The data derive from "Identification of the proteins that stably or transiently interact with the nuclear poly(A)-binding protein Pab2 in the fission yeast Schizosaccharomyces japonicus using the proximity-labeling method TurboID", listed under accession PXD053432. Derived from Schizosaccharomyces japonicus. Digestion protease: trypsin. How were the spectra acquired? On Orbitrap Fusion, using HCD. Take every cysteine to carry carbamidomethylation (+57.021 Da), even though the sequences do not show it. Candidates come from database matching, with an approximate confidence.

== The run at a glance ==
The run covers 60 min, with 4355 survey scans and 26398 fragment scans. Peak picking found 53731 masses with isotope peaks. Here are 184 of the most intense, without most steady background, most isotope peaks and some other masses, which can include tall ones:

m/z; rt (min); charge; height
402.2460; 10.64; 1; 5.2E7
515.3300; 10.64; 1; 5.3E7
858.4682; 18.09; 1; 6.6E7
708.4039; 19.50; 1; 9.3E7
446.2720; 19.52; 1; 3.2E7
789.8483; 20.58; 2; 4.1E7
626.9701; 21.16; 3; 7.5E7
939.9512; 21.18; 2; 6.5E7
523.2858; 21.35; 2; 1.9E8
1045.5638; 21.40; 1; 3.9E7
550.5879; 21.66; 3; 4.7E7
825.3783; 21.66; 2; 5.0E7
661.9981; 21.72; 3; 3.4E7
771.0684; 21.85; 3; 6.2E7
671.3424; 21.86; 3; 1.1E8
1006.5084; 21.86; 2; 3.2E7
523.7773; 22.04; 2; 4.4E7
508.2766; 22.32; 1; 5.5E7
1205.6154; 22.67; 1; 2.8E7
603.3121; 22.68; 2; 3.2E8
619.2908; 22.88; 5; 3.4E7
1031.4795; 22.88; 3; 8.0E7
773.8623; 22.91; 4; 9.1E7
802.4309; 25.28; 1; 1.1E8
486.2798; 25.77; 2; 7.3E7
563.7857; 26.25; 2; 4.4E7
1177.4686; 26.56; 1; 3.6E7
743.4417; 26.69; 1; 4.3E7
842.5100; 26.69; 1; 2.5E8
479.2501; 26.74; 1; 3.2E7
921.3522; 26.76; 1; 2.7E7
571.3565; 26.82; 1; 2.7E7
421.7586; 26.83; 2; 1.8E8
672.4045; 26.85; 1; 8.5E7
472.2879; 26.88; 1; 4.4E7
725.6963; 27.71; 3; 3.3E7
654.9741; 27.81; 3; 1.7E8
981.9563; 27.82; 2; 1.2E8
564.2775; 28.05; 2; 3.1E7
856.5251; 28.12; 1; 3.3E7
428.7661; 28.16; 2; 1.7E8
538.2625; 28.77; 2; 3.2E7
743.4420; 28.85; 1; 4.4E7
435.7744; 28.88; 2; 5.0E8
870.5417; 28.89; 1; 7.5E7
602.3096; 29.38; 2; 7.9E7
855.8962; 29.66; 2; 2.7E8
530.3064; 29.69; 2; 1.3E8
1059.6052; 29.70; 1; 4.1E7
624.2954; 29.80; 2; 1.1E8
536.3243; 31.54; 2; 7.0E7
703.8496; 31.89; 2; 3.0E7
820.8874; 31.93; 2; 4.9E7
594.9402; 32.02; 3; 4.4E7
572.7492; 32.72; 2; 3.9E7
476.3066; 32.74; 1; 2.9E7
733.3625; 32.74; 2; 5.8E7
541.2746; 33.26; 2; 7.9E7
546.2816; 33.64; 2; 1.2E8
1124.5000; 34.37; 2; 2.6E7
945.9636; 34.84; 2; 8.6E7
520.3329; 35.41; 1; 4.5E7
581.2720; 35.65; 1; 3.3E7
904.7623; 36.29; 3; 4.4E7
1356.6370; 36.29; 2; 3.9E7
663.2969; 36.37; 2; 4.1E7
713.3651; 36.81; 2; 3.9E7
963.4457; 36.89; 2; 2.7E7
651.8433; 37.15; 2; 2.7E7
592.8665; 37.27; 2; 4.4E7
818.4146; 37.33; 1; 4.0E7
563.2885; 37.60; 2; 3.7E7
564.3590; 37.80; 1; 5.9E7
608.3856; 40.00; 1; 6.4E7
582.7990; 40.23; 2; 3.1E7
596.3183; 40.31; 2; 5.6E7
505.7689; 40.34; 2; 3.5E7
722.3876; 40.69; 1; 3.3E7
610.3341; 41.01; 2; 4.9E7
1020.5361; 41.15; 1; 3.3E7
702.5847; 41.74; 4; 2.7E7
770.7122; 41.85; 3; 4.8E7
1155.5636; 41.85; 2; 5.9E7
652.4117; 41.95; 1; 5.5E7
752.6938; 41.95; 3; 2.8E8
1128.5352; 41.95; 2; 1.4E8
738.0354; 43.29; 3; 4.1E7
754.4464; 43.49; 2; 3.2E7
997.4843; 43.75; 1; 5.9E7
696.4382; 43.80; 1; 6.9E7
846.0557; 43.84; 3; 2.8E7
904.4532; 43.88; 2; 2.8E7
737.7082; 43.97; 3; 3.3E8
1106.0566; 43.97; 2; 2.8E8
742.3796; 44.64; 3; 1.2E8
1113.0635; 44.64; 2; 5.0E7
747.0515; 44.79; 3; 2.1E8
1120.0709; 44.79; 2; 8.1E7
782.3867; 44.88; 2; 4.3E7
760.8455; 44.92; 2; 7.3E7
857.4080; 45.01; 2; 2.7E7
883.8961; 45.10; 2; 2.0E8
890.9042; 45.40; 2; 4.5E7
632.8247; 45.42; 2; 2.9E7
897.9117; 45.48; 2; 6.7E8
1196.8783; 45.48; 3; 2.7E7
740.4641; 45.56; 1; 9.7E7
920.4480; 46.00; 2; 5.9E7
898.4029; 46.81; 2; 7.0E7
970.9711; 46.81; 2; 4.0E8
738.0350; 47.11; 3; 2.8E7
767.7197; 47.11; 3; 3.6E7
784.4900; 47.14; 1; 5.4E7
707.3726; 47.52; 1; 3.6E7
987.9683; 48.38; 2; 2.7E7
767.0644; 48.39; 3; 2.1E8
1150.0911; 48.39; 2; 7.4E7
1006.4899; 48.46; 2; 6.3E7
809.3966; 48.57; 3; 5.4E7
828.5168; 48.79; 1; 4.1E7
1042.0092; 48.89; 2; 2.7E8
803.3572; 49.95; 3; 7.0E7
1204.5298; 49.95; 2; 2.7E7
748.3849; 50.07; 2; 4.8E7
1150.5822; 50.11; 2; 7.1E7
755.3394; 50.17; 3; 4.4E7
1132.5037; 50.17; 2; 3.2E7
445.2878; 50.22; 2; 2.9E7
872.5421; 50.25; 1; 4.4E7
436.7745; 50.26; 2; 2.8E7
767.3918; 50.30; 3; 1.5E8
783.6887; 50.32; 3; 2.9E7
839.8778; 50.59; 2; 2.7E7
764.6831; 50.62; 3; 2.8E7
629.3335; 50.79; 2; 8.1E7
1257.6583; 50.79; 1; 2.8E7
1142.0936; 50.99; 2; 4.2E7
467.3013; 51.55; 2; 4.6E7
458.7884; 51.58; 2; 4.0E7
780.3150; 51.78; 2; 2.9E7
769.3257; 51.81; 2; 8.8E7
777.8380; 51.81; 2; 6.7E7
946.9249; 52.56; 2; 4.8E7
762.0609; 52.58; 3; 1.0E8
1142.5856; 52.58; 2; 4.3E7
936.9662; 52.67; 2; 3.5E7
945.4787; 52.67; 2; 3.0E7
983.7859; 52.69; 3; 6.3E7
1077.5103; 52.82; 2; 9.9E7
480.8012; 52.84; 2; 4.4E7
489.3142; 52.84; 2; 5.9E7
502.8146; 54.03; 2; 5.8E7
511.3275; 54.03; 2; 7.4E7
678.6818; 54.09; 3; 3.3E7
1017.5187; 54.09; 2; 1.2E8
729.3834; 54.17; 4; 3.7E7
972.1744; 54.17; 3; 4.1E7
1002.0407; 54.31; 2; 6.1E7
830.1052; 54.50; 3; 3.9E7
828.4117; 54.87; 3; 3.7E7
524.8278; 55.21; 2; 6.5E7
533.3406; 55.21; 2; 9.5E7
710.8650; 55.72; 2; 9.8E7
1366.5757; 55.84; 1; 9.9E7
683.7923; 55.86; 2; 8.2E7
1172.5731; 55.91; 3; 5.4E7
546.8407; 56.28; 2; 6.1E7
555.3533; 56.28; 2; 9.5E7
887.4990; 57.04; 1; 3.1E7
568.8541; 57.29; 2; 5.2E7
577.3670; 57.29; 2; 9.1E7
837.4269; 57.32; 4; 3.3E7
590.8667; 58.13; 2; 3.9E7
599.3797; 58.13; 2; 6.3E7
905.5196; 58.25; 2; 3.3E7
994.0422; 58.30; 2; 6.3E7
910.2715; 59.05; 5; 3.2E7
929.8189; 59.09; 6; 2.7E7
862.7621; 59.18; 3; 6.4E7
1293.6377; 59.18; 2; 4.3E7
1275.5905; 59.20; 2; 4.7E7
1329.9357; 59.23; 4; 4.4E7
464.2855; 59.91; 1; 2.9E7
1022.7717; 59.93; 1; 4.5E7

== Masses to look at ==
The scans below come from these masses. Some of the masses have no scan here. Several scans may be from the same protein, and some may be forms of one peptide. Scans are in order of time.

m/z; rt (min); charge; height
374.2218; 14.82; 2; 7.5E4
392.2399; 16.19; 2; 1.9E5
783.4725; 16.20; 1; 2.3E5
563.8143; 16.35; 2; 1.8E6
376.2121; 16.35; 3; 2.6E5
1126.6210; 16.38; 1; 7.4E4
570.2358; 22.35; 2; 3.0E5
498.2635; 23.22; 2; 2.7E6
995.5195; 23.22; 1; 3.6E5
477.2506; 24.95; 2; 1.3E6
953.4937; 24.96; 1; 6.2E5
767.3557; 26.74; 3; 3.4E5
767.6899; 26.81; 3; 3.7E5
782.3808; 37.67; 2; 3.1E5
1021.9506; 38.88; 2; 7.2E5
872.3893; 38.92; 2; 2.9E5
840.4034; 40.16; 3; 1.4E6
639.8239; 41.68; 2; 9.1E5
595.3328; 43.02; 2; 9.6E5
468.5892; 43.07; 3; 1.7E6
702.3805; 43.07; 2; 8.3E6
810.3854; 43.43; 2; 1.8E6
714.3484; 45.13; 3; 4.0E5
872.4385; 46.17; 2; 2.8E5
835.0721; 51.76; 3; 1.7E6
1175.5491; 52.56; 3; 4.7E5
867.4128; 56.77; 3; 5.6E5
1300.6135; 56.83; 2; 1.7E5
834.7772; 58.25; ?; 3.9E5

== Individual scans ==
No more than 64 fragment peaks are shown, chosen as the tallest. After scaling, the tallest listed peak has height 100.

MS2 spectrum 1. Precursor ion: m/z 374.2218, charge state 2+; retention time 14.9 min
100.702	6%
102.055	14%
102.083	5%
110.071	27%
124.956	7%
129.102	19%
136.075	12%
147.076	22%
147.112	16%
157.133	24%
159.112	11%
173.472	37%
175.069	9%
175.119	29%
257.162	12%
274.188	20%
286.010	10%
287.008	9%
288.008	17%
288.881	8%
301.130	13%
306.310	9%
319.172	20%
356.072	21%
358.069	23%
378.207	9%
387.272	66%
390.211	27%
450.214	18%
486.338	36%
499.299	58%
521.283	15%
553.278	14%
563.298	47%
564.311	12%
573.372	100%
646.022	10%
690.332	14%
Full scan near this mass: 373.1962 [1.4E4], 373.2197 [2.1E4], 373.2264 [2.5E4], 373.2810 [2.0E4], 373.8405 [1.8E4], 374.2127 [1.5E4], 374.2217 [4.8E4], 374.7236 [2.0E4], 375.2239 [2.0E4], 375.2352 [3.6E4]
Top hit: SSSVIVR
Certainty: 0.90
Could also be: nothing close
Source protein: Ubiquitin-protein ligase E3 RBBP6 family protein (mpe1, B6K0V3)
Fragment matches: y5 (573.372) | y3 (387.272) | y4 (486.338) | y1 (175.119) | a2 (147.076) | y2 (274.188) | y2-NH3 (257.162) | b2 (175.069)

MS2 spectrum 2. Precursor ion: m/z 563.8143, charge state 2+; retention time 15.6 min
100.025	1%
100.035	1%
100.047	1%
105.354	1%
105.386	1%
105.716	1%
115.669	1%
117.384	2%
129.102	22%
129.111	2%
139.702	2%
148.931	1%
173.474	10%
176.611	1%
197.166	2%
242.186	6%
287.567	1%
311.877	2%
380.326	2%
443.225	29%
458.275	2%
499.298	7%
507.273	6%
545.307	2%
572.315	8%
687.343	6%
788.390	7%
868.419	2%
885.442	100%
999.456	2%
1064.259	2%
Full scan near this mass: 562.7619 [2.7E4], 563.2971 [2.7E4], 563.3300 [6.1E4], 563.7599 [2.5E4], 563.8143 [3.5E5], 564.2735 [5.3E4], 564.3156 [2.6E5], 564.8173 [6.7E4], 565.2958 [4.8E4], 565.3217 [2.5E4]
Top hit: LKPTDNPVSR
Certainty: 0.99
Could also be: nothing close
Source protein: Ubiquitin-protein ligase E3 RBBP6 family protein (mpe1, B6K0V3)
Fragment matches: y8 (885.442) | y8 2+ (443.225) | y5 (572.315) | y7 (788.390) | b2 (242.186) | y9 2+ (507.273) | y6 (687.343) | y4 (458.275) | y8-NH3 (868.419)

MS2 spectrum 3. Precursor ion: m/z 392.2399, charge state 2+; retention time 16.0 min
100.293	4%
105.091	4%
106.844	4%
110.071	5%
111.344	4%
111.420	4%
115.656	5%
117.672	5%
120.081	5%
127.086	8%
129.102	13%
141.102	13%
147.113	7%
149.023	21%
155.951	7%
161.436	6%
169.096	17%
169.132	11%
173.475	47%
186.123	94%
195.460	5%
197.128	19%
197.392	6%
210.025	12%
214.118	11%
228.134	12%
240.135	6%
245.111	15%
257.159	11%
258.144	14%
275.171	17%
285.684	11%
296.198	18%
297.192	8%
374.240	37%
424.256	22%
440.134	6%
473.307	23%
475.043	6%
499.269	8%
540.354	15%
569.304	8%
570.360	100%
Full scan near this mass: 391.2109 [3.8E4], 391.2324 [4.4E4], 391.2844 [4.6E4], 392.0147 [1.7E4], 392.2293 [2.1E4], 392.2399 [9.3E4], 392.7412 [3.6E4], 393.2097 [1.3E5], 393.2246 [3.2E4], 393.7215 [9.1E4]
Top hit: NVPVVQK
Certainty: 0.98
Could also be: nothing close
Source protein: Ubiquitin-protein ligase E3 RBBP6 family protein (mpe1, B6K0V3)
Fragment matches: y5 (570.360) | a2 (186.123) | y3 (374.240) | y4 (473.307) | internal PVVQ (424.256) | internal VP (197.128) | internal VPV (296.198) | y2 (275.171) | y2-NH3 (258.144) | y1-H2O (129.102) | internal VQ (228.134) | y2-H2O (257.159) | b2 (214.118) | y5 2+ (285.684) | internal VP-CO (169.132) | y1 (147.113)

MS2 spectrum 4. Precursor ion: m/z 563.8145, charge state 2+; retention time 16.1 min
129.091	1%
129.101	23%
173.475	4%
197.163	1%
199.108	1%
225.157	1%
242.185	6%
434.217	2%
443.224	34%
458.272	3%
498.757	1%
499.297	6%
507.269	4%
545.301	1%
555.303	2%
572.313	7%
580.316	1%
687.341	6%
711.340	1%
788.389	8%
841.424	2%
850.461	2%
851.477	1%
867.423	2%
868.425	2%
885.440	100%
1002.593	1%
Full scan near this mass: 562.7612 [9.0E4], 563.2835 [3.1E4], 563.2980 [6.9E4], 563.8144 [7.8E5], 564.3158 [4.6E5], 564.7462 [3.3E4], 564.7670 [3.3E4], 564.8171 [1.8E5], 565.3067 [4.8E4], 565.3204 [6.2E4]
Same precursor as scan 2. Shared peaks include that scan's b2, y4, y5, y6, y7, y8, y8 2+ and y9 2+.
Top hit: LKPTDNPVSR
Certainty: 0.99
Could also be: nothing close
Source protein: Ubiquitin-protein ligase E3 RBBP6 family protein (mpe1, B6K0V3)
Fragment matches: y8 (885.440) | y8 2+ (443.224) | y7 (788.389) | y5 (572.313) | b2 (242.185) | y6 (687.341) | y9 2+ (507.269) | y4 (458.272) | y8-H2O (867.423) | y8-H2O 2+ (434.217) | internal PT (199.108) | y9-NH3 2+ (498.757) | b2-NH3 (225.157)

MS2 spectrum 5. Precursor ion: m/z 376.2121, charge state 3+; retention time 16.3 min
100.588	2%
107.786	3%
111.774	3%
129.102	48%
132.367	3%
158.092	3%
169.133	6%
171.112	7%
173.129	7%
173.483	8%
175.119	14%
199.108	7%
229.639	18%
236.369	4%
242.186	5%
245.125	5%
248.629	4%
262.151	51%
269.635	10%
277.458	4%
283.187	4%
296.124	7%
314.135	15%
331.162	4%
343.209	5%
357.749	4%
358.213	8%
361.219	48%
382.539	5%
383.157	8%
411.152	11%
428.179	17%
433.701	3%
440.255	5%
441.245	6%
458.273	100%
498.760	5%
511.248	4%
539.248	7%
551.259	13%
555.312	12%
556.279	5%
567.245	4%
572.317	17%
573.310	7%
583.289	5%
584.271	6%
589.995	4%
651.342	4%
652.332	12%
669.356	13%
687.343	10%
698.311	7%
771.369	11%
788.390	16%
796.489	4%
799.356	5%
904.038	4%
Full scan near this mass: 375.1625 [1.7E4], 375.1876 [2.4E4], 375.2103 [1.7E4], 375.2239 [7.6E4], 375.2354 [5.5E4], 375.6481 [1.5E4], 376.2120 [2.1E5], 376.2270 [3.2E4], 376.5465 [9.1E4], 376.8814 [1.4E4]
The same neutral mass as scan 4, at another charge and at about the same time. The peaks in common include that scan's b2, y4, y5, y6 and y7.
Top hit: LKPTDNPVSR
Certainty: 0.95
Could also be: nothing close
Source protein: Ubiquitin-protein ligase E3 RBBP6 family protein (mpe1, B6K0V3)
Fragment matches: y4 (458.273) | y2 (262.151) | y3 (361.219) | y4 2+ (229.639) | y5 (572.317) | internal PTDN (428.179) | y7 (788.390) | internal PTD (314.135) | y1 (175.119) | b6 (669.356) | b6-NH3 (652.332) | b5 (555.312) | y7-NH3 (771.369) | y6 (687.343) | internal PT-CO (171.112) | internal PT (199.108) | internal PTD-H2O (296.124) | y4-NH3 (441.245) | y9-NH3 2+ (498.760) | y2-NH3 (245.125) | b2 (242.186) | y3-H2O (343.209) | b6-H2O (651.342) | y1-NH3 (158.092)

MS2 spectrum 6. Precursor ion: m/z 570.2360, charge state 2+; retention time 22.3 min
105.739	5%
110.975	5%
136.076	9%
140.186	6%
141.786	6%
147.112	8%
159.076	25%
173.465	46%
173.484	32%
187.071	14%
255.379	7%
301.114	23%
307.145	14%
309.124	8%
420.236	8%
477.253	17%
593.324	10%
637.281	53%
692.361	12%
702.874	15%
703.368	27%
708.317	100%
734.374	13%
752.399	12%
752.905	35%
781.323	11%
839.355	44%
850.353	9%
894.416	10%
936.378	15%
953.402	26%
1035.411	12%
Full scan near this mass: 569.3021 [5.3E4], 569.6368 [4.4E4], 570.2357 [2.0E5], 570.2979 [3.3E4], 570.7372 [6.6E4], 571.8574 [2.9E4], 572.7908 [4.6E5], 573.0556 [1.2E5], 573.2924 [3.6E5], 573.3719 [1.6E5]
Top hit: DANMACGLCK
Certainty: 0.99
Could also be: nothing close
Source protein: Ubiquitin-protein ligase E3 RBBP6 family protein (mpe1, B6K0V3)
Fragment matches: y6 (708.317) | y5 (637.281) | y7 (839.355) | y8 (953.402) | a2 (159.076) | b3 (301.114) | y4 (477.253) | y8-NH3 (936.378) | y2 (307.145) | b2 (187.071) | y1 (147.112)

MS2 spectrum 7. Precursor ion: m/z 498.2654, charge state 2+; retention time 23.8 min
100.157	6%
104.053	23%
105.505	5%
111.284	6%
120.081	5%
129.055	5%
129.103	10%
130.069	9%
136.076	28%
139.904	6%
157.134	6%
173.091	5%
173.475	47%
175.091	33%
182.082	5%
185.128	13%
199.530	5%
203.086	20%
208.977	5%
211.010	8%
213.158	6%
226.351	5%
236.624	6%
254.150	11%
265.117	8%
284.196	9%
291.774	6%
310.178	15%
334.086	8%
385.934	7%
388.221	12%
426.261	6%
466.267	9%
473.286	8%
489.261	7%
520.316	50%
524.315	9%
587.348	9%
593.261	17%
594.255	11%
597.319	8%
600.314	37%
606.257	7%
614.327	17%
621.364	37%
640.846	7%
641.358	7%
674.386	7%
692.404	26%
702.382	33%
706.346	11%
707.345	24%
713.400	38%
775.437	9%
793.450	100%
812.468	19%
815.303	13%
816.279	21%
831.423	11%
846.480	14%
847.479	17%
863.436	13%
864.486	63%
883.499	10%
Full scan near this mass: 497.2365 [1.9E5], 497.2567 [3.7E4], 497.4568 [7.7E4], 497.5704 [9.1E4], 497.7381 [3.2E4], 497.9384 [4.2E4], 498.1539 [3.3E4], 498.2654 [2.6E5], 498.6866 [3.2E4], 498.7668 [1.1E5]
Top hit: MATATPIYK
Certainty: 0.99
Could also be: nothing close
Source protein: Ubiquitin-protein ligase E3 RBBP6 family protein (mpe1, B6K0V3)
Fragment matches: y7 (793.450) | y8 (864.486) | y4 (520.316) | y5 (621.364) | a2 (175.091) | imm Y (136.076) | y6 (692.404) | imm M (104.053) | b2 (203.086) | y2 (310.178) | y8-H2O (846.480) | y7-H2O 2+ (388.221) | y1-H2O (129.103) | y7-H2O (775.437) | y6-H2O (674.386) | parent-H2O 2+ (489.261) | internal AT (173.091)

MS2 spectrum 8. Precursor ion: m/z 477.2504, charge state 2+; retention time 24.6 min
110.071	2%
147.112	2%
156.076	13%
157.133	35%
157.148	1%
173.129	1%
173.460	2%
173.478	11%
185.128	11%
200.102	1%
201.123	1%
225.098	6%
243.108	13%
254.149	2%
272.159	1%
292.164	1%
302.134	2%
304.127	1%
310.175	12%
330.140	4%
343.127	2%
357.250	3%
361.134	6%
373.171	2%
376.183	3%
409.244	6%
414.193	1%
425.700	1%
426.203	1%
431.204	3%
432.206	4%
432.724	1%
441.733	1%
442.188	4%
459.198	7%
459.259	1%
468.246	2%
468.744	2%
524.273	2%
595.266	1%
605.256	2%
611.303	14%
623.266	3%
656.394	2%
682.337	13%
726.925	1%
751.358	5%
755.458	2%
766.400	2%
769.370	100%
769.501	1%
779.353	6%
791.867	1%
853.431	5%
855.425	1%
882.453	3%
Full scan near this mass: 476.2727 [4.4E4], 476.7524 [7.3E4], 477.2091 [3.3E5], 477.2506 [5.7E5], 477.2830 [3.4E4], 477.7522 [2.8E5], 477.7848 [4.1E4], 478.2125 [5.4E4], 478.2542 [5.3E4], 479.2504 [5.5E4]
Top hit: ALSASDVYK
Certainty: 0.99
Could also be: nothing close
Source protein: Ubiquitin-protein ligase E3 RBBP6 family protein (mpe1, B6K0V3)
Fragment matches: y7 (769.370) | a2 (157.133) | y5 (611.303) | y6 (682.337) | y2 (310.175) | b2 (185.128) | y3 (409.244) | internal SASD (361.134) | y7-H2O (751.358) | y8 (882.453) | y7-H2O 2+ (376.183) | b3-H2O (254.149) | internal ASDV (373.171) | y1 (147.112) | internal SDV (302.134) | parent-H2O 2+ (468.246) | y4 (524.273) | y8 2+ (441.733) | y2-H2O (292.164) | internal LS (201.123) | internal LS-CO (173.129) | b3 (272.159) | y8-H2O 2+ (432.724)

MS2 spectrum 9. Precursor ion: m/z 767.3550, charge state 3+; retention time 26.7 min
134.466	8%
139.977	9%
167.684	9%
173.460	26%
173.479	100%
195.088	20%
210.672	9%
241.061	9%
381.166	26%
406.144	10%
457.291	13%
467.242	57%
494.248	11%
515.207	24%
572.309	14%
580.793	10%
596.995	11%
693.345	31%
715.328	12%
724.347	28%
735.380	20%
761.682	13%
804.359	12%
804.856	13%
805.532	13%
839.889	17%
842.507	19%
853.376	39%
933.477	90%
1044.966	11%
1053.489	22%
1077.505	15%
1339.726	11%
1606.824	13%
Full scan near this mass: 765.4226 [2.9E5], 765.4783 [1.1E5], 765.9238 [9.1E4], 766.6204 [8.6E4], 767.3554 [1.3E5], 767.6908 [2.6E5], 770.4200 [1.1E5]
Top hit: GHWIQACPTNSDPTYDGKPR
Certainty: 0.99
Could also be: nothing close
Source protein: Ubiquitin-protein ligase E3 RBBP6 family protein (mpe1, B6K0V3)
Fragment matches: y8 (933.477) | y8 2+ (467.242) | b7 (853.376) | b6 (693.345) | y13 2+ (724.347) | b3 (381.166) | internal PTNSD (515.207) | y18 2+ (1053.489) | b2 (195.088) | y6 (735.380) | y5 (572.309) | parent-NH3 3+ (761.682) | y4 (457.291) | y14 2+ 13C (804.856) | y14 2+ (804.359) | y18-NH3 2+ (1044.966) | b4 (494.248)

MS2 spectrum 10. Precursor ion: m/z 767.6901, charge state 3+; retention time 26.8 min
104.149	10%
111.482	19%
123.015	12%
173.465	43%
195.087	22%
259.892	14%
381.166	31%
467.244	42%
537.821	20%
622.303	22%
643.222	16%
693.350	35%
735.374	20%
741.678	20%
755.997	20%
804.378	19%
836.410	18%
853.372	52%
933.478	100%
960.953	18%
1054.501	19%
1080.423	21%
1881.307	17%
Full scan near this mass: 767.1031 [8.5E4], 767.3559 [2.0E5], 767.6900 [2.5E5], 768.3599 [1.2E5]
Top hit: GHWIQACPTNSDPTYDGKPR with an M+1 precursor
Certainty: 0.90
Could also be: nothing close
Source protein: Ubiquitin-protein ligase E3 RBBP6 family protein (mpe1, B6K0V3)
Fragment matches: y8 (933.478) | b7 (853.372) | y8 2+ (467.244) | b6 (693.350) | b3 (381.166) | b5 (622.303) | b2 (195.087) | y6 (735.374) | y7 (836.410)

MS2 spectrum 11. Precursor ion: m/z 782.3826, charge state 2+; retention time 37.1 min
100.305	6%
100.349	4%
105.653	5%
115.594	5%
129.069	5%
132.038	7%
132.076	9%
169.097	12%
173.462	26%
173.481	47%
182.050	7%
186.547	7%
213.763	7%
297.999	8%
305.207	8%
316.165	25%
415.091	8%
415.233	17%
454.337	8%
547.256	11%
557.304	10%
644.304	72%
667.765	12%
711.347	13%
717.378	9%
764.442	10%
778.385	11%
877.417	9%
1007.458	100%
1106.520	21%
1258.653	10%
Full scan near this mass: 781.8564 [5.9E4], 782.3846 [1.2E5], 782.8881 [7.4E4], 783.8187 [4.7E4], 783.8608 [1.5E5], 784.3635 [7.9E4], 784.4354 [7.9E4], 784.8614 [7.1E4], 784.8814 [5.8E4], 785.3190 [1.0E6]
Top hit: AAPAFVPEHPPPNGY
Certainty: 0.90
Could also be: nothing close
Source protein: Ubiquitin-protein ligase E3 RBBP6 family protein (mpe1, B6K0V3)
Fragment matches: y9 (1007.458) | y6 (644.304) | internal PAF (316.165) | y10 (1106.520) | internal PAFV (415.233) | y13 2+ (711.347) | internal AP (169.097) | y5 (547.256) | b6 (557.304)

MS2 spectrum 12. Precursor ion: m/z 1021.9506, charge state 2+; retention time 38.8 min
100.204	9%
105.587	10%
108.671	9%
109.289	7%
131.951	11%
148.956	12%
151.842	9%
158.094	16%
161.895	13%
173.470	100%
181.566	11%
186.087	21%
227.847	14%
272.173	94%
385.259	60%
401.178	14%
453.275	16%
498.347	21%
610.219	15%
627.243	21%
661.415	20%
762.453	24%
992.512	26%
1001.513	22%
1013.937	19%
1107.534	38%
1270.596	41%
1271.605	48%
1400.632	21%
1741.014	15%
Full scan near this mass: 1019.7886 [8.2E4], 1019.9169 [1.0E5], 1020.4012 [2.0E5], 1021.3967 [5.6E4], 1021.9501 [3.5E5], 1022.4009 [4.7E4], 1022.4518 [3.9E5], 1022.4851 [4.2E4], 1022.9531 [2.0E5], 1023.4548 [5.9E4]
Top hit: NANTNEEYDDDTYIIPR
Certainty: 0.99
Could also be: nothing close
Source protein: Ubiquitin-protein ligase E3 RBBP6 family protein (mpe1, B6K0V3)
Fragment matches: y2 (272.173) | y3 (385.259) | y10 13C (1271.605) | y10 (1270.596) | y9 (1107.534) | y8 (992.512) | y6 (762.453) | y4 (498.347) | b6-NH3 (627.243) | b2 (186.087) | y5 (661.415) | a2 (158.094) | b4 (401.178)

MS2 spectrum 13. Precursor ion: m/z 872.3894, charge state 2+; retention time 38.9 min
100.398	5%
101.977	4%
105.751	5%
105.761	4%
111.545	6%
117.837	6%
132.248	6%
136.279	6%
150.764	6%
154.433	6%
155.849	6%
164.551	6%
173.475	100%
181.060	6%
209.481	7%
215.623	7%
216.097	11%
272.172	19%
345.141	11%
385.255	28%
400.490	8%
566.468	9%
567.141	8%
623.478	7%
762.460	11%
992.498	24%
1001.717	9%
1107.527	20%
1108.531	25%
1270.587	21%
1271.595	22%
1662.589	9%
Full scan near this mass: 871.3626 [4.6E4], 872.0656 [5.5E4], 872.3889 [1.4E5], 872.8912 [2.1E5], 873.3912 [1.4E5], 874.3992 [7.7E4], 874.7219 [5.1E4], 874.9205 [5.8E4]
Against scan 12, the neutral mass is about 299.12 Da lighter. Recurring here: that scan's y2, y3, y6, y8, y9 and y10.
Top hit: TNEEYDDDTYIIPR
Certainty: 0.99
Could also be: nothing close
Source protein: Ubiquitin-protein ligase E3 RBBP6 family protein (mpe1, B6K0V3)
Fragment matches: y3 (385.255) | y9 13C (1108.531) | y8 (992.498) | y10 13C (1271.595) | y10 (1270.587) | y9 (1107.527) | y2 (272.172) | b2 (216.097) | b3 (345.141) | y6 (762.460)

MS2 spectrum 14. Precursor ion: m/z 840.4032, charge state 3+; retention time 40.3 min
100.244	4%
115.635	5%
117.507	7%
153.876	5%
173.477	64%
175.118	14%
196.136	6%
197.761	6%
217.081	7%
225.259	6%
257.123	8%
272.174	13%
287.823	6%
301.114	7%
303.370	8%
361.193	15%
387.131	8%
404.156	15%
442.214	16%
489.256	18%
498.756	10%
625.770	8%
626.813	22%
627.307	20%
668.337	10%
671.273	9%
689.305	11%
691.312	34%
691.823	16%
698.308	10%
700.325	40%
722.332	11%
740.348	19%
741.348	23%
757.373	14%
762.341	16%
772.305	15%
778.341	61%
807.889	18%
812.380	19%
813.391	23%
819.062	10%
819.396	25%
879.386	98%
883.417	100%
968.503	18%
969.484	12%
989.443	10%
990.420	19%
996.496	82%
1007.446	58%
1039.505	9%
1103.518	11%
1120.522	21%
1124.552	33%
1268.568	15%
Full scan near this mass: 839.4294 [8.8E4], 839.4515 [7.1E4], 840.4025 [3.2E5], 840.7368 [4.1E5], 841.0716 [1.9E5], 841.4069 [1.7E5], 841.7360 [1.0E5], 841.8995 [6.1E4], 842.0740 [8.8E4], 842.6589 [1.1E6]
Top hit: RPATAEDAAIQQM[Oxidation]LQTSSDQWR
Certainty: 0.99
Could also be: nothing close
Source protein: Ubiquitin-protein ligase E3 RBBP6 family protein (mpe1, B6K0V3)
Fragment matches: b9 (883.417) | y7 (879.386) | b10 (996.496) | y6 (778.341) | y8 (1007.446) | b13 2+ (700.325) | y5 (691.312) | b11 (1124.552) | parent-CH4SO 3+ 13C (819.396) | b7 (741.348) | b12 2+ (626.813) | y9 (1120.522) | b8 (812.380) | y8-NH3 (990.420) | a10 (968.503) | y3 (489.256) | b9 2+ (442.214) | b13-NH3 2+ (691.823) | y12 2+ (762.341) | y2 (361.193) | internal QQM[Oxidation] (404.156) | y1 (175.118) | y11-H2O 2+ (689.305) | y9-NH3 (1103.518) | y11 2+ (698.308) | parent-CH4SO 3+ (819.062) | y8-H2O (989.443) | b10 2+ (498.756) | y10-NH3 2+ (625.770) | internal QQ (257.123)

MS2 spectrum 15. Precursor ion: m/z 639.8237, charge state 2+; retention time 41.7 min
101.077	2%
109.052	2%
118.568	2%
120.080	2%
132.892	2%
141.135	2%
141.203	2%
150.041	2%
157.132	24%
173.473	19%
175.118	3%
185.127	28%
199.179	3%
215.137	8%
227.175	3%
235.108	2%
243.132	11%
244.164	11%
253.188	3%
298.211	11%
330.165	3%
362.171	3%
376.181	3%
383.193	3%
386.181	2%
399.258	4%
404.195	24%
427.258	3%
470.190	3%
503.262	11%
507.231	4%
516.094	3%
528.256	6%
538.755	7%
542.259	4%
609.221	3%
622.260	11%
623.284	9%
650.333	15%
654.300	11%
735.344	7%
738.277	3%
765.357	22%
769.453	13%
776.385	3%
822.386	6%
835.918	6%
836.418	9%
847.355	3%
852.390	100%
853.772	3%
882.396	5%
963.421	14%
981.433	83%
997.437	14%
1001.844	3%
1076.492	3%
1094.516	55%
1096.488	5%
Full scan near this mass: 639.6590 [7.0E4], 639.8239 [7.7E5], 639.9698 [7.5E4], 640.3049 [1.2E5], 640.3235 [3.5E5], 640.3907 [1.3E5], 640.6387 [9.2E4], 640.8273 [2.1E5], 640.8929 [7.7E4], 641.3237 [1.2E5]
Top hit: ALLESDFVCPK
Certainty: 0.99
Could also be: nothing close
Source protein: Ubiquitin-protein ligase E3 RBBP6 family protein (mpe1, B6K0V3)
Fragment matches: y7 (852.390) | y8 (981.433) | y9 (1094.516) | b2 (185.127) | y3 (404.195) | a2 (157.132) | y6 (765.357) | y5 (650.333) | y8-H2O (963.421) | b3 (298.211) | y4 (503.262) | y2 (244.164) | internal LE (243.132) | internal LE-CO (215.137) | y9-H2O 2+ (538.755) | a4 (399.258) | internal LES (330.165) | internal LL-CO (199.179) | b4 (427.258) | internal DFV (362.171) | y9-H2O (1076.492) | b7 (776.385) | internal LL (227.175) | imm F (120.080)

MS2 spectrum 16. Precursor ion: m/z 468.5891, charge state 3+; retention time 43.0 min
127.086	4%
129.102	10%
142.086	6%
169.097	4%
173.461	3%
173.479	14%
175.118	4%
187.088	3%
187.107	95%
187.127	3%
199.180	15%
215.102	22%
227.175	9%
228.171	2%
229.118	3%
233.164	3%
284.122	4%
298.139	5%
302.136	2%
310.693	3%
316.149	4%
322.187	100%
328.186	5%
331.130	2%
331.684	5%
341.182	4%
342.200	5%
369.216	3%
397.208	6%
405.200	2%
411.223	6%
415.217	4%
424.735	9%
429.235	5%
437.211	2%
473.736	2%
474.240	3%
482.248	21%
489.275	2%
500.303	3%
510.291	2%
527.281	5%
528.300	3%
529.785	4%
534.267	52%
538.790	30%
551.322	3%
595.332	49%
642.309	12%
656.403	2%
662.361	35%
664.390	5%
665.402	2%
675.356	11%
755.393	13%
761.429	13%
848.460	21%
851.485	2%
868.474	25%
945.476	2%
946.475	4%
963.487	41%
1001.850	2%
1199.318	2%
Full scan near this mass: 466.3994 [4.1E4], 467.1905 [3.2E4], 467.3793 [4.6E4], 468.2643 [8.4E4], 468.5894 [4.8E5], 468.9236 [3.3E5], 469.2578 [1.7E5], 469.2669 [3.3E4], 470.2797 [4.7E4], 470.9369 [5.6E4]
Top hit: DVLLDSVKPDFR
Certainty: 0.99
Could also be: nothing close
Source protein: Ubiquitin-protein ligase E3 RBBP6 family protein (mpe1, B6K0V3)
Fragment matches: y2 (322.187) | a2 (187.107) | y4 (534.267) | y10 2+ (595.332) | y8 (963.487) | y5 (662.361) | y9 2+ (538.790) | b2 (215.102) | y7 (848.460) | y8 2+ (482.248) | internal LL-CO (199.180) | y6 (761.429) | internal LL (227.175) | y7 2+ (424.735) | y5 2+ (331.684) | b3 (328.186) | internal LLD (342.200) | internal LLDS (429.235) | internal LDS-H2O (298.139) | y9-H2O 2+ (529.785) | y1 (175.118) | internal LDSV (415.217) | internal KPD (341.182) | internal LDS (316.149) | internal DSV-H2O (284.122) | internal LD (229.118) | y8-NH3 2+ 13C (474.240) | y3 (437.211) | y8-NH3 2+ (473.736) | y8-H2O (945.476) | internal VK (228.171) | internal DSV (302.136)

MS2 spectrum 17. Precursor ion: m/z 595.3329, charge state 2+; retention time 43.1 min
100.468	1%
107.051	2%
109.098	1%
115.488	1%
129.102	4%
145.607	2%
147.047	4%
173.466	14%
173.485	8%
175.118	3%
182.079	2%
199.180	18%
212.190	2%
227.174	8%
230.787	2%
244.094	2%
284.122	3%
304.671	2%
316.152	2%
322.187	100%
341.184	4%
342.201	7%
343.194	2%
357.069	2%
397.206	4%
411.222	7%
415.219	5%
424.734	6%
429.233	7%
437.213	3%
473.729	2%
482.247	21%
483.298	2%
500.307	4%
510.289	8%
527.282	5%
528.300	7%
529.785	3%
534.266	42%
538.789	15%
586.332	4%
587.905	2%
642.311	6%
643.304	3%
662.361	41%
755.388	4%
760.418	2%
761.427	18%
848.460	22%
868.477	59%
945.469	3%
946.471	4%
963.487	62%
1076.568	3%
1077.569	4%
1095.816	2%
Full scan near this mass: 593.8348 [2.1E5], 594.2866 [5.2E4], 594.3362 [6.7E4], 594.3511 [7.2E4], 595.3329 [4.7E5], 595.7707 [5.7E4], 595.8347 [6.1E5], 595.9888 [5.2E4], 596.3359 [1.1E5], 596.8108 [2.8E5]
Relative to scan 16, the neutral mass is about 214.09 Da lighter. The peaks in common include that scan's y4, y5, y6, y7, y7 2+, y8, y8 2+ and y9 2+.
Top hit: LLDSVKPDFR
Certainty: 0.99
Could also be: nothing close
Source protein: Ubiquitin-protein ligase E3 RBBP6 family protein (mpe1, B6K0V3)
Fragment matches: y2 (322.187) | y8 (963.487) | b8 (868.477) | y4 (534.266) | y5 (662.361) | y7 (848.460) | y8 2+ (482.247) | a2 (199.180) | y6 (761.427) | y9 2+ (538.789) | b2 (227.174) | b5-H2O (510.289) | b4 (429.233) | b4-H2O (411.222) | b5 (528.300) | b3 (342.201) | y7 2+ (424.734) | internal LDSV (415.219) | a5 (500.307) | y8-H2O 13C (946.471) | internal KPD (341.184) | y9 13C (1077.569) | y8-H2O (945.469) | y9 (1076.568) | y1 (175.118) | y3 (437.213) | y9-H2O 2+ (529.785) | y8-NH3 2+ (473.729)

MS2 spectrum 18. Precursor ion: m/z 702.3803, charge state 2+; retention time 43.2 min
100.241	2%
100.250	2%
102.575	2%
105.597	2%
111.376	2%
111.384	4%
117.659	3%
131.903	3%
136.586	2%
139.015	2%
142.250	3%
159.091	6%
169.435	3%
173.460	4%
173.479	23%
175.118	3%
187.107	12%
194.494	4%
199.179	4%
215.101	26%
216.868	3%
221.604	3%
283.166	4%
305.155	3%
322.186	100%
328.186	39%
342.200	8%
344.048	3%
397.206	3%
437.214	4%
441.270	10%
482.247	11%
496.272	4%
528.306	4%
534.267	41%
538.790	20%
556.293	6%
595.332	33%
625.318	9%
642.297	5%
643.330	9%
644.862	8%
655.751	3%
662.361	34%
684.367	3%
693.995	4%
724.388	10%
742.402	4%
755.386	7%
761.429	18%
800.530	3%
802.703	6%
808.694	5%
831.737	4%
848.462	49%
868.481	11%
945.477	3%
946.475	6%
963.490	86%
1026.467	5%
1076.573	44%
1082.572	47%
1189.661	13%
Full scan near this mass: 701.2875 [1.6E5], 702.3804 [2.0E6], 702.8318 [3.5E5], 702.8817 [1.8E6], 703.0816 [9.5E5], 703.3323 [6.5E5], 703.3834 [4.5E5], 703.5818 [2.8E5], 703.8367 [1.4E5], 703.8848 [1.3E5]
Same neutral mass as scan 16, in a different charge state and at about the same time. The peaks in common include that scan's y4, y5, y6, y7, y8, y8 2+, y9 2+ and y10 2+.
Top hit: DVLLDSVKPDFR
Certainty: 0.99
Could also be: nothing close
Source protein: Ubiquitin-protein ligase E3 RBBP6 family protein (mpe1, B6K0V3)
Fragment matches: y2 (322.186) | y8 (963.490) | y7 (848.462) | b10 (1082.572) | y9 (1076.573) | y4 (534.267) | b3 (328.186) | y5 (662.361) | y10 2+ (595.332) | b2 (215.101) | y9 2+ (538.790) | y6 (761.429) | y10 (1189.661) | a2 (187.107) | y8 2+ (482.247) | b7-H2O (724.388) | b4 (441.270) | b6-H2O (625.318) | b6 (643.330) | internal LLD (342.200) | y11 2+ (644.862) | b5 (556.293) | a5 (528.306) | y3 (437.214) | b7 (742.402) | y8-H2O (945.477) | y1 (175.118)

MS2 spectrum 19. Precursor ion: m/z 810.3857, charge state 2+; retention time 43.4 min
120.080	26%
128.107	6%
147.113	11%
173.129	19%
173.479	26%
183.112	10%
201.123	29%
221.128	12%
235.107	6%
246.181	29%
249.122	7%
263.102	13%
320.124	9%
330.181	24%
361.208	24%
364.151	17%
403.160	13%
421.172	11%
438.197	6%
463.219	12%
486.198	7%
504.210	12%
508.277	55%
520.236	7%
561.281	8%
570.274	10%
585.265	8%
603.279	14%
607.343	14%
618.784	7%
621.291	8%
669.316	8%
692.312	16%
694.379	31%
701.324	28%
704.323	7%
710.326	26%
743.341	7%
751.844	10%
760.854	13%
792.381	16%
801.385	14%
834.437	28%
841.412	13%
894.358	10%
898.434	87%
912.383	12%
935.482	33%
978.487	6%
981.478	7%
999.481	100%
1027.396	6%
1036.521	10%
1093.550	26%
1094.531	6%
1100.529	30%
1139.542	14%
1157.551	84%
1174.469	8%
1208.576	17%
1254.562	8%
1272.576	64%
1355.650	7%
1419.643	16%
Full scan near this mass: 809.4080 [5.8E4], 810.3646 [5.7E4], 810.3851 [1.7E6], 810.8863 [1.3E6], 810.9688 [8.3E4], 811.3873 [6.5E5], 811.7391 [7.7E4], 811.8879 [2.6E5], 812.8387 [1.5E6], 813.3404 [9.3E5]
Top hit: VTFDGTTGM[Oxidation]SVFDVK
Certainty: 0.99
Could also be: nothing close
Source protein: Ubiquitin-protein ligase E3 RBBP6 family protein (mpe1, B6K0V3)
Fragment matches: y9 (999.481) | y8 (898.434) | y11 (1157.551) | y12 (1272.576) | y4 (508.277) | y9-CH4SO (935.482) | y6 (694.379) | y10 (1100.529) | y2 (246.181) | b2 (201.123) | y13-H2O 2+ (701.324) | y8-CH4SO (834.437) | imm F (120.080) | y13 2+ (710.326) | y11-CH4SO (1093.550) | b3-H2O (330.181) | y3 (361.208) | a2 (173.129) | y12-CH4SO (1208.576) | internal TFD (364.151) | y13 (1419.643) | y5 (607.343) | parent-H2O 2+ (801.385) | y11-H2O (1139.542) | b6-H2O (603.279) | y7 (841.412) | internal FD (263.102) | y14 2+ (760.854) | b4 (463.219) | internal TF-CO (221.128) | y1 (147.113) | internal TFDG (421.172) | b2-H2O (183.112) | y11-H2O 2+ (570.274) | y14-H2O 2+ (751.844) | internal FDG (320.124) | b6 (621.291) | y12-H2O (1254.562) | b5 (520.236) | y9-H2O (981.478) | y13-CH4SO (1355.650) | internal TF (249.122) | b7-H2O (704.323) | internal FD-CO (235.107)

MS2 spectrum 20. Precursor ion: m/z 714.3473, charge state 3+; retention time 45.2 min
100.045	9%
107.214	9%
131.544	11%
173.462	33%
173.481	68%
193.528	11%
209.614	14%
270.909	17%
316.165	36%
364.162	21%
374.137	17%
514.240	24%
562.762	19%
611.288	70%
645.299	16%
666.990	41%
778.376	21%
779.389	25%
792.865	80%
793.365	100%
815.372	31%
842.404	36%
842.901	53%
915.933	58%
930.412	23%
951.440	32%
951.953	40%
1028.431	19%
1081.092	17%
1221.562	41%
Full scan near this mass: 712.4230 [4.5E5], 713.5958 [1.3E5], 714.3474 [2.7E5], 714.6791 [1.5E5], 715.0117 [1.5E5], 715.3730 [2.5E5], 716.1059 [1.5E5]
Top hit: AAPAFVPEHPPPN[Deamidated]GYICFR
Certainty: 0.95
Could also be: nothing close
Source protein: Ubiquitin-protein ligase E3 RBBP6 family protein (mpe1, B6K0V3)
Fragment matches: y13 2+ 13C (793.365) | y13 2+ (792.865) | y10 2+ (611.288) | y15 2+ (915.933) | y14 2+ 13C (842.901) | y17 3+ (666.990) | y10 (1221.562) | y14 2+ (842.404) | internal PAF (316.165) | y16 2+ (951.440) | y6 (815.372) | y8 2+ (514.240) | y7 (930.412) | internal PEH (364.162) | y9 2+ (562.762)

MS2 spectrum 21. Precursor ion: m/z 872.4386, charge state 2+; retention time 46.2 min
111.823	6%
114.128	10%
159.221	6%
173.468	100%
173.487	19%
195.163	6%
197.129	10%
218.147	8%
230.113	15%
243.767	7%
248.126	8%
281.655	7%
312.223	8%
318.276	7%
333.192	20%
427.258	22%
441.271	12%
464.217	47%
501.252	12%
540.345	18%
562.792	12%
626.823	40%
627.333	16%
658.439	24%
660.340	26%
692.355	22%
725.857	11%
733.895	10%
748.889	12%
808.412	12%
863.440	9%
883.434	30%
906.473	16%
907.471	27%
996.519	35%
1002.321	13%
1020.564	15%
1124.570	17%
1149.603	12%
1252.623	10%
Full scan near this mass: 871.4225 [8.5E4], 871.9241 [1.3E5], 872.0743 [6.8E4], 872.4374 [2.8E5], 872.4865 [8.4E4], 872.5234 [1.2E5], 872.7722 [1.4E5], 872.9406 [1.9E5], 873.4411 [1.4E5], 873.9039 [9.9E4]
Compared with scan 14, the neutral mass is about 775.33 Da lighter. Recurring here: that scan's b9, b11 and b12 2+.
Top hit: RPATAEDAAIQQMLQT
Certainty: 0.90
Could also be: nothing close
Source protein: Ubiquitin-protein ligase E3 RBBP6 family protein (mpe1, B6K0V3)
Fragment matches: b12 2+ (626.823) | b10 (996.519) | b9 (883.434) | b11 (1124.570) | y2-H2O (230.113) | b11 2+ (562.792) | internal IQQM (501.252) | b14 2+ (748.889) | parent-H2O 2+ (863.440) | y2 (248.126)

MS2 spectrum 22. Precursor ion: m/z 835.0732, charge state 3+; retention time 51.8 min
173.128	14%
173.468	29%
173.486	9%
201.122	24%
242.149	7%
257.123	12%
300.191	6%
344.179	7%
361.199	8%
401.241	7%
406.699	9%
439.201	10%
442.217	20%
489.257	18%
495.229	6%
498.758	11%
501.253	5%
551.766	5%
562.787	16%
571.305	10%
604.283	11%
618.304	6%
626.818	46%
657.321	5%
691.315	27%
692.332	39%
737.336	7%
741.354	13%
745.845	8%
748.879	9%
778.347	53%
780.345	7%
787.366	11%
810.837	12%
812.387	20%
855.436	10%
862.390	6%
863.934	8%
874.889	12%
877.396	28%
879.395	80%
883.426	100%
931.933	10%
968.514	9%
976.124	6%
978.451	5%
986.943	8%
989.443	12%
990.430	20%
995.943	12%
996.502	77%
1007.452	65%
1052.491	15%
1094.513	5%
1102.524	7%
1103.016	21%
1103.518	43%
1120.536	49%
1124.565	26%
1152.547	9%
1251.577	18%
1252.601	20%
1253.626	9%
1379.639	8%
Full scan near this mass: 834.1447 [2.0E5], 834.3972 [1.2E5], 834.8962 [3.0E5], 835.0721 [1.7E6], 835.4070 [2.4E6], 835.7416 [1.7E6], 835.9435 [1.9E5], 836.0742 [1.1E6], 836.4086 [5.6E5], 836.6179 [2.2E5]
Against scan 14, the neutral mass is about 15.99 Da lighter. The peaks in common include that scan's b12 2+, y2, y3, y5, y6, y7, y8 and y9. Shifted by that mass, divided by the ion's charge: that scan's b13 2+ to 692.332.
Top hit: RPATAEDAAIQQMLQTSSDQWR
Certainty: 0.99
Could also be: nothing close
Source protein: Ubiquitin-protein ligase E3 RBBP6 family protein (mpe1, B6K0V3)
Fragment matches: b9 (883.426) | y7 (879.395) | b10 (996.502) | y8 (1007.452) | y6 (778.347) | y9 (1120.536) | b12 2+ (626.818) | y9-NH3 (1103.518) | b13 2+ (692.332) | y5 (691.315) | b11 (1124.565) | b8 (812.387) | y8-NH3 (990.430) | b9 2+ (442.217) | y10 (1251.577) | y3 (489.257) | b11 2+ (562.787) | b7 (741.354) | internal QQ (257.123) | y8-H2O (989.443) | y4 (604.283) | b10 2+ (498.758) | a9 (855.436) | b8 2+ (406.699) | a10 (968.514) | b14 2+ (748.879) | y2 (361.199) | y11 (1379.639) | internal IQ (242.149) | y9-H2O (1102.524) | y8-H2O 2+ (495.229) | b12-NH3 2+ (618.304) | y9-H2O 2+ (551.766)
Likely co-fragmented peptide: SLVTLEIKPWDDETPM[Oxidation]DELEK (3+), giving b2 (201.122) | b3 (300.191) | b4 (401.241) | y6 (780.345) | y7 (877.396)

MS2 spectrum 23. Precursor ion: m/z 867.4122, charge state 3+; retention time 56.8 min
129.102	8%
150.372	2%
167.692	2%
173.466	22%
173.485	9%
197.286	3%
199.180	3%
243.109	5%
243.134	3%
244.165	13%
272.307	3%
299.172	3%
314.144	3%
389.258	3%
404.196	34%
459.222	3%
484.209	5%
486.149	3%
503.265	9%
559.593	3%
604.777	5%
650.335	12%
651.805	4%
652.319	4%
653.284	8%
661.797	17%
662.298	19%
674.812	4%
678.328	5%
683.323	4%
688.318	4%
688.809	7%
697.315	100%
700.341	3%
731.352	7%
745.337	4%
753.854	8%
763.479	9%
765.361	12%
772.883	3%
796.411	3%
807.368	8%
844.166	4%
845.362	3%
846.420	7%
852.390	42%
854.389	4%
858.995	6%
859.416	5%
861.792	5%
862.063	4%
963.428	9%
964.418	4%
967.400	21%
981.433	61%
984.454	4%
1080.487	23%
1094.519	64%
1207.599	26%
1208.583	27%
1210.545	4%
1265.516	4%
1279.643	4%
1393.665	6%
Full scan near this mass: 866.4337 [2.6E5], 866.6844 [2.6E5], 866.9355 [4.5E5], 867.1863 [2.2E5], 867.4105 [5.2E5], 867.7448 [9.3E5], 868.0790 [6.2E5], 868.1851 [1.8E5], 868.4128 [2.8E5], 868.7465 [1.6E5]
Against scan 15, this peptide measures about 1321.58 Da heavier. Shared peaks include scan 15's y2, y3, y4, y5, y6, y7, y8 and y9.
Top hit: KLFCEECIQNALLESDFVCPK
Certainty: 0.99
Could also be: nothing close
Source protein: Ubiquitin-protein ligase E3 RBBP6 family protein (mpe1, B6K0V3)
Fragment matches: b11 2+ (697.315) | y9 (1094.519) | y8 (981.433) | y7 (852.390) | y3 (404.196) | y10 (1207.599) | b8 (1080.487) | b7 (967.400) | b10 2+ 13C (662.298) | b10 2+ (661.797) | y2 (244.165) | y6 (765.361) | y5 (650.335) | y4 (503.265) | y8-H2O (963.428) | b6 (807.368) | b10-NH3 2+ (653.284) | b12 2+ (753.854) | y1-H2O (129.102) | b11-NH3 2+ (688.809) | b5 (678.328) | b7 2+ (484.209) | b9 2+ (604.777) | internal QN (243.109) | b12-NH3 2+ (745.337) | y8-NH3 (964.418) | b11-H2O 2+ (688.318) | internal QNA (314.144) | b3 (389.258) | internal NAL (299.172) | internal LE (243.134)

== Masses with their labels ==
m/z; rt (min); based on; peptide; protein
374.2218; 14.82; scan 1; SSSVIVR; mpe1
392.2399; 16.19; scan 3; NVPVVQK; mpe1
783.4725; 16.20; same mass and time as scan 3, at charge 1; NVPVVQK; mpe1
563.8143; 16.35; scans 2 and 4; LKPTDNPVSR; mpe1
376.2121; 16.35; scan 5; LKPTDNPVSR; mpe1
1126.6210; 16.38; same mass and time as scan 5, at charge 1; LKPTDNPVSR; mpe1
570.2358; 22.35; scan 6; DANMACGLCK; mpe1
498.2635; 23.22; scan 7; MATATPIYK; mpe1
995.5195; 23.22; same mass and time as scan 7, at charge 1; MATATPIYK; mpe1
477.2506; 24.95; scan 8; ALSASDVYK; mpe1
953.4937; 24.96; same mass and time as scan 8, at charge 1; ALSASDVYK; mpe1
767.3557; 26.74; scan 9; GHWIQACPTNSDPTYDGKPR; mpe1
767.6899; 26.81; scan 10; GHWIQACPTNSDPTYDGKPR with an M+1 precursor; mpe1
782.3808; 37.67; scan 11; AAPAFVPEHPPPNGY; mpe1
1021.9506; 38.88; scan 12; NANTNEEYDDDTYIIPR; mpe1
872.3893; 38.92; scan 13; TNEEYDDDTYIIPR; mpe1
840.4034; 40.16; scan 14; RPATAEDAAIQQM[Oxidation]LQTSSDQWR; mpe1
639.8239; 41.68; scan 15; ALLESDFVCPK; mpe1
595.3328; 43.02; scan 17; LLDSVKPDFR; mpe1
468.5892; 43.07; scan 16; DVLLDSVKPDFR; mpe1
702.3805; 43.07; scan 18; DVLLDSVKPDFR; mpe1
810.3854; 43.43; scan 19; VTFDGTTGM[Oxidation]SVFDVK; mpe1
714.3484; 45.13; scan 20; AAPAFVPEHPPPN[Deamidated]GYICFR; mpe1
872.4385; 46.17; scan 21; RPATAEDAAIQQMLQT; mpe1
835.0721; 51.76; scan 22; RPATAEDAAIQQMLQTSSDQWR; mpe1
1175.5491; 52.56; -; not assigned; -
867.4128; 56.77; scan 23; KLFCEECIQNALLESDFVCPK; mpe1
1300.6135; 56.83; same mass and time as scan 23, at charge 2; KLFCEECIQNALLESDFVCPK; mpe1
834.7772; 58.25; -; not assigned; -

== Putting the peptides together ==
- Scans 1, 2, 3, 4, 5, 6, 7, 8, 9, 10, 11, 12, 13, 14, 15, 16, 17, 18, 19, 20, 21, 22 and 23: 18 peptides of Ubiquitin-protein ligase E3 RBBP6 family protein (mpe1, B6K0V3). These scans cover residues 18-32, 53-76, 109-147, 153-161, 167-185, 190-209, 262-270, 275-284, 298-318 and 323-334 of its 488 residues.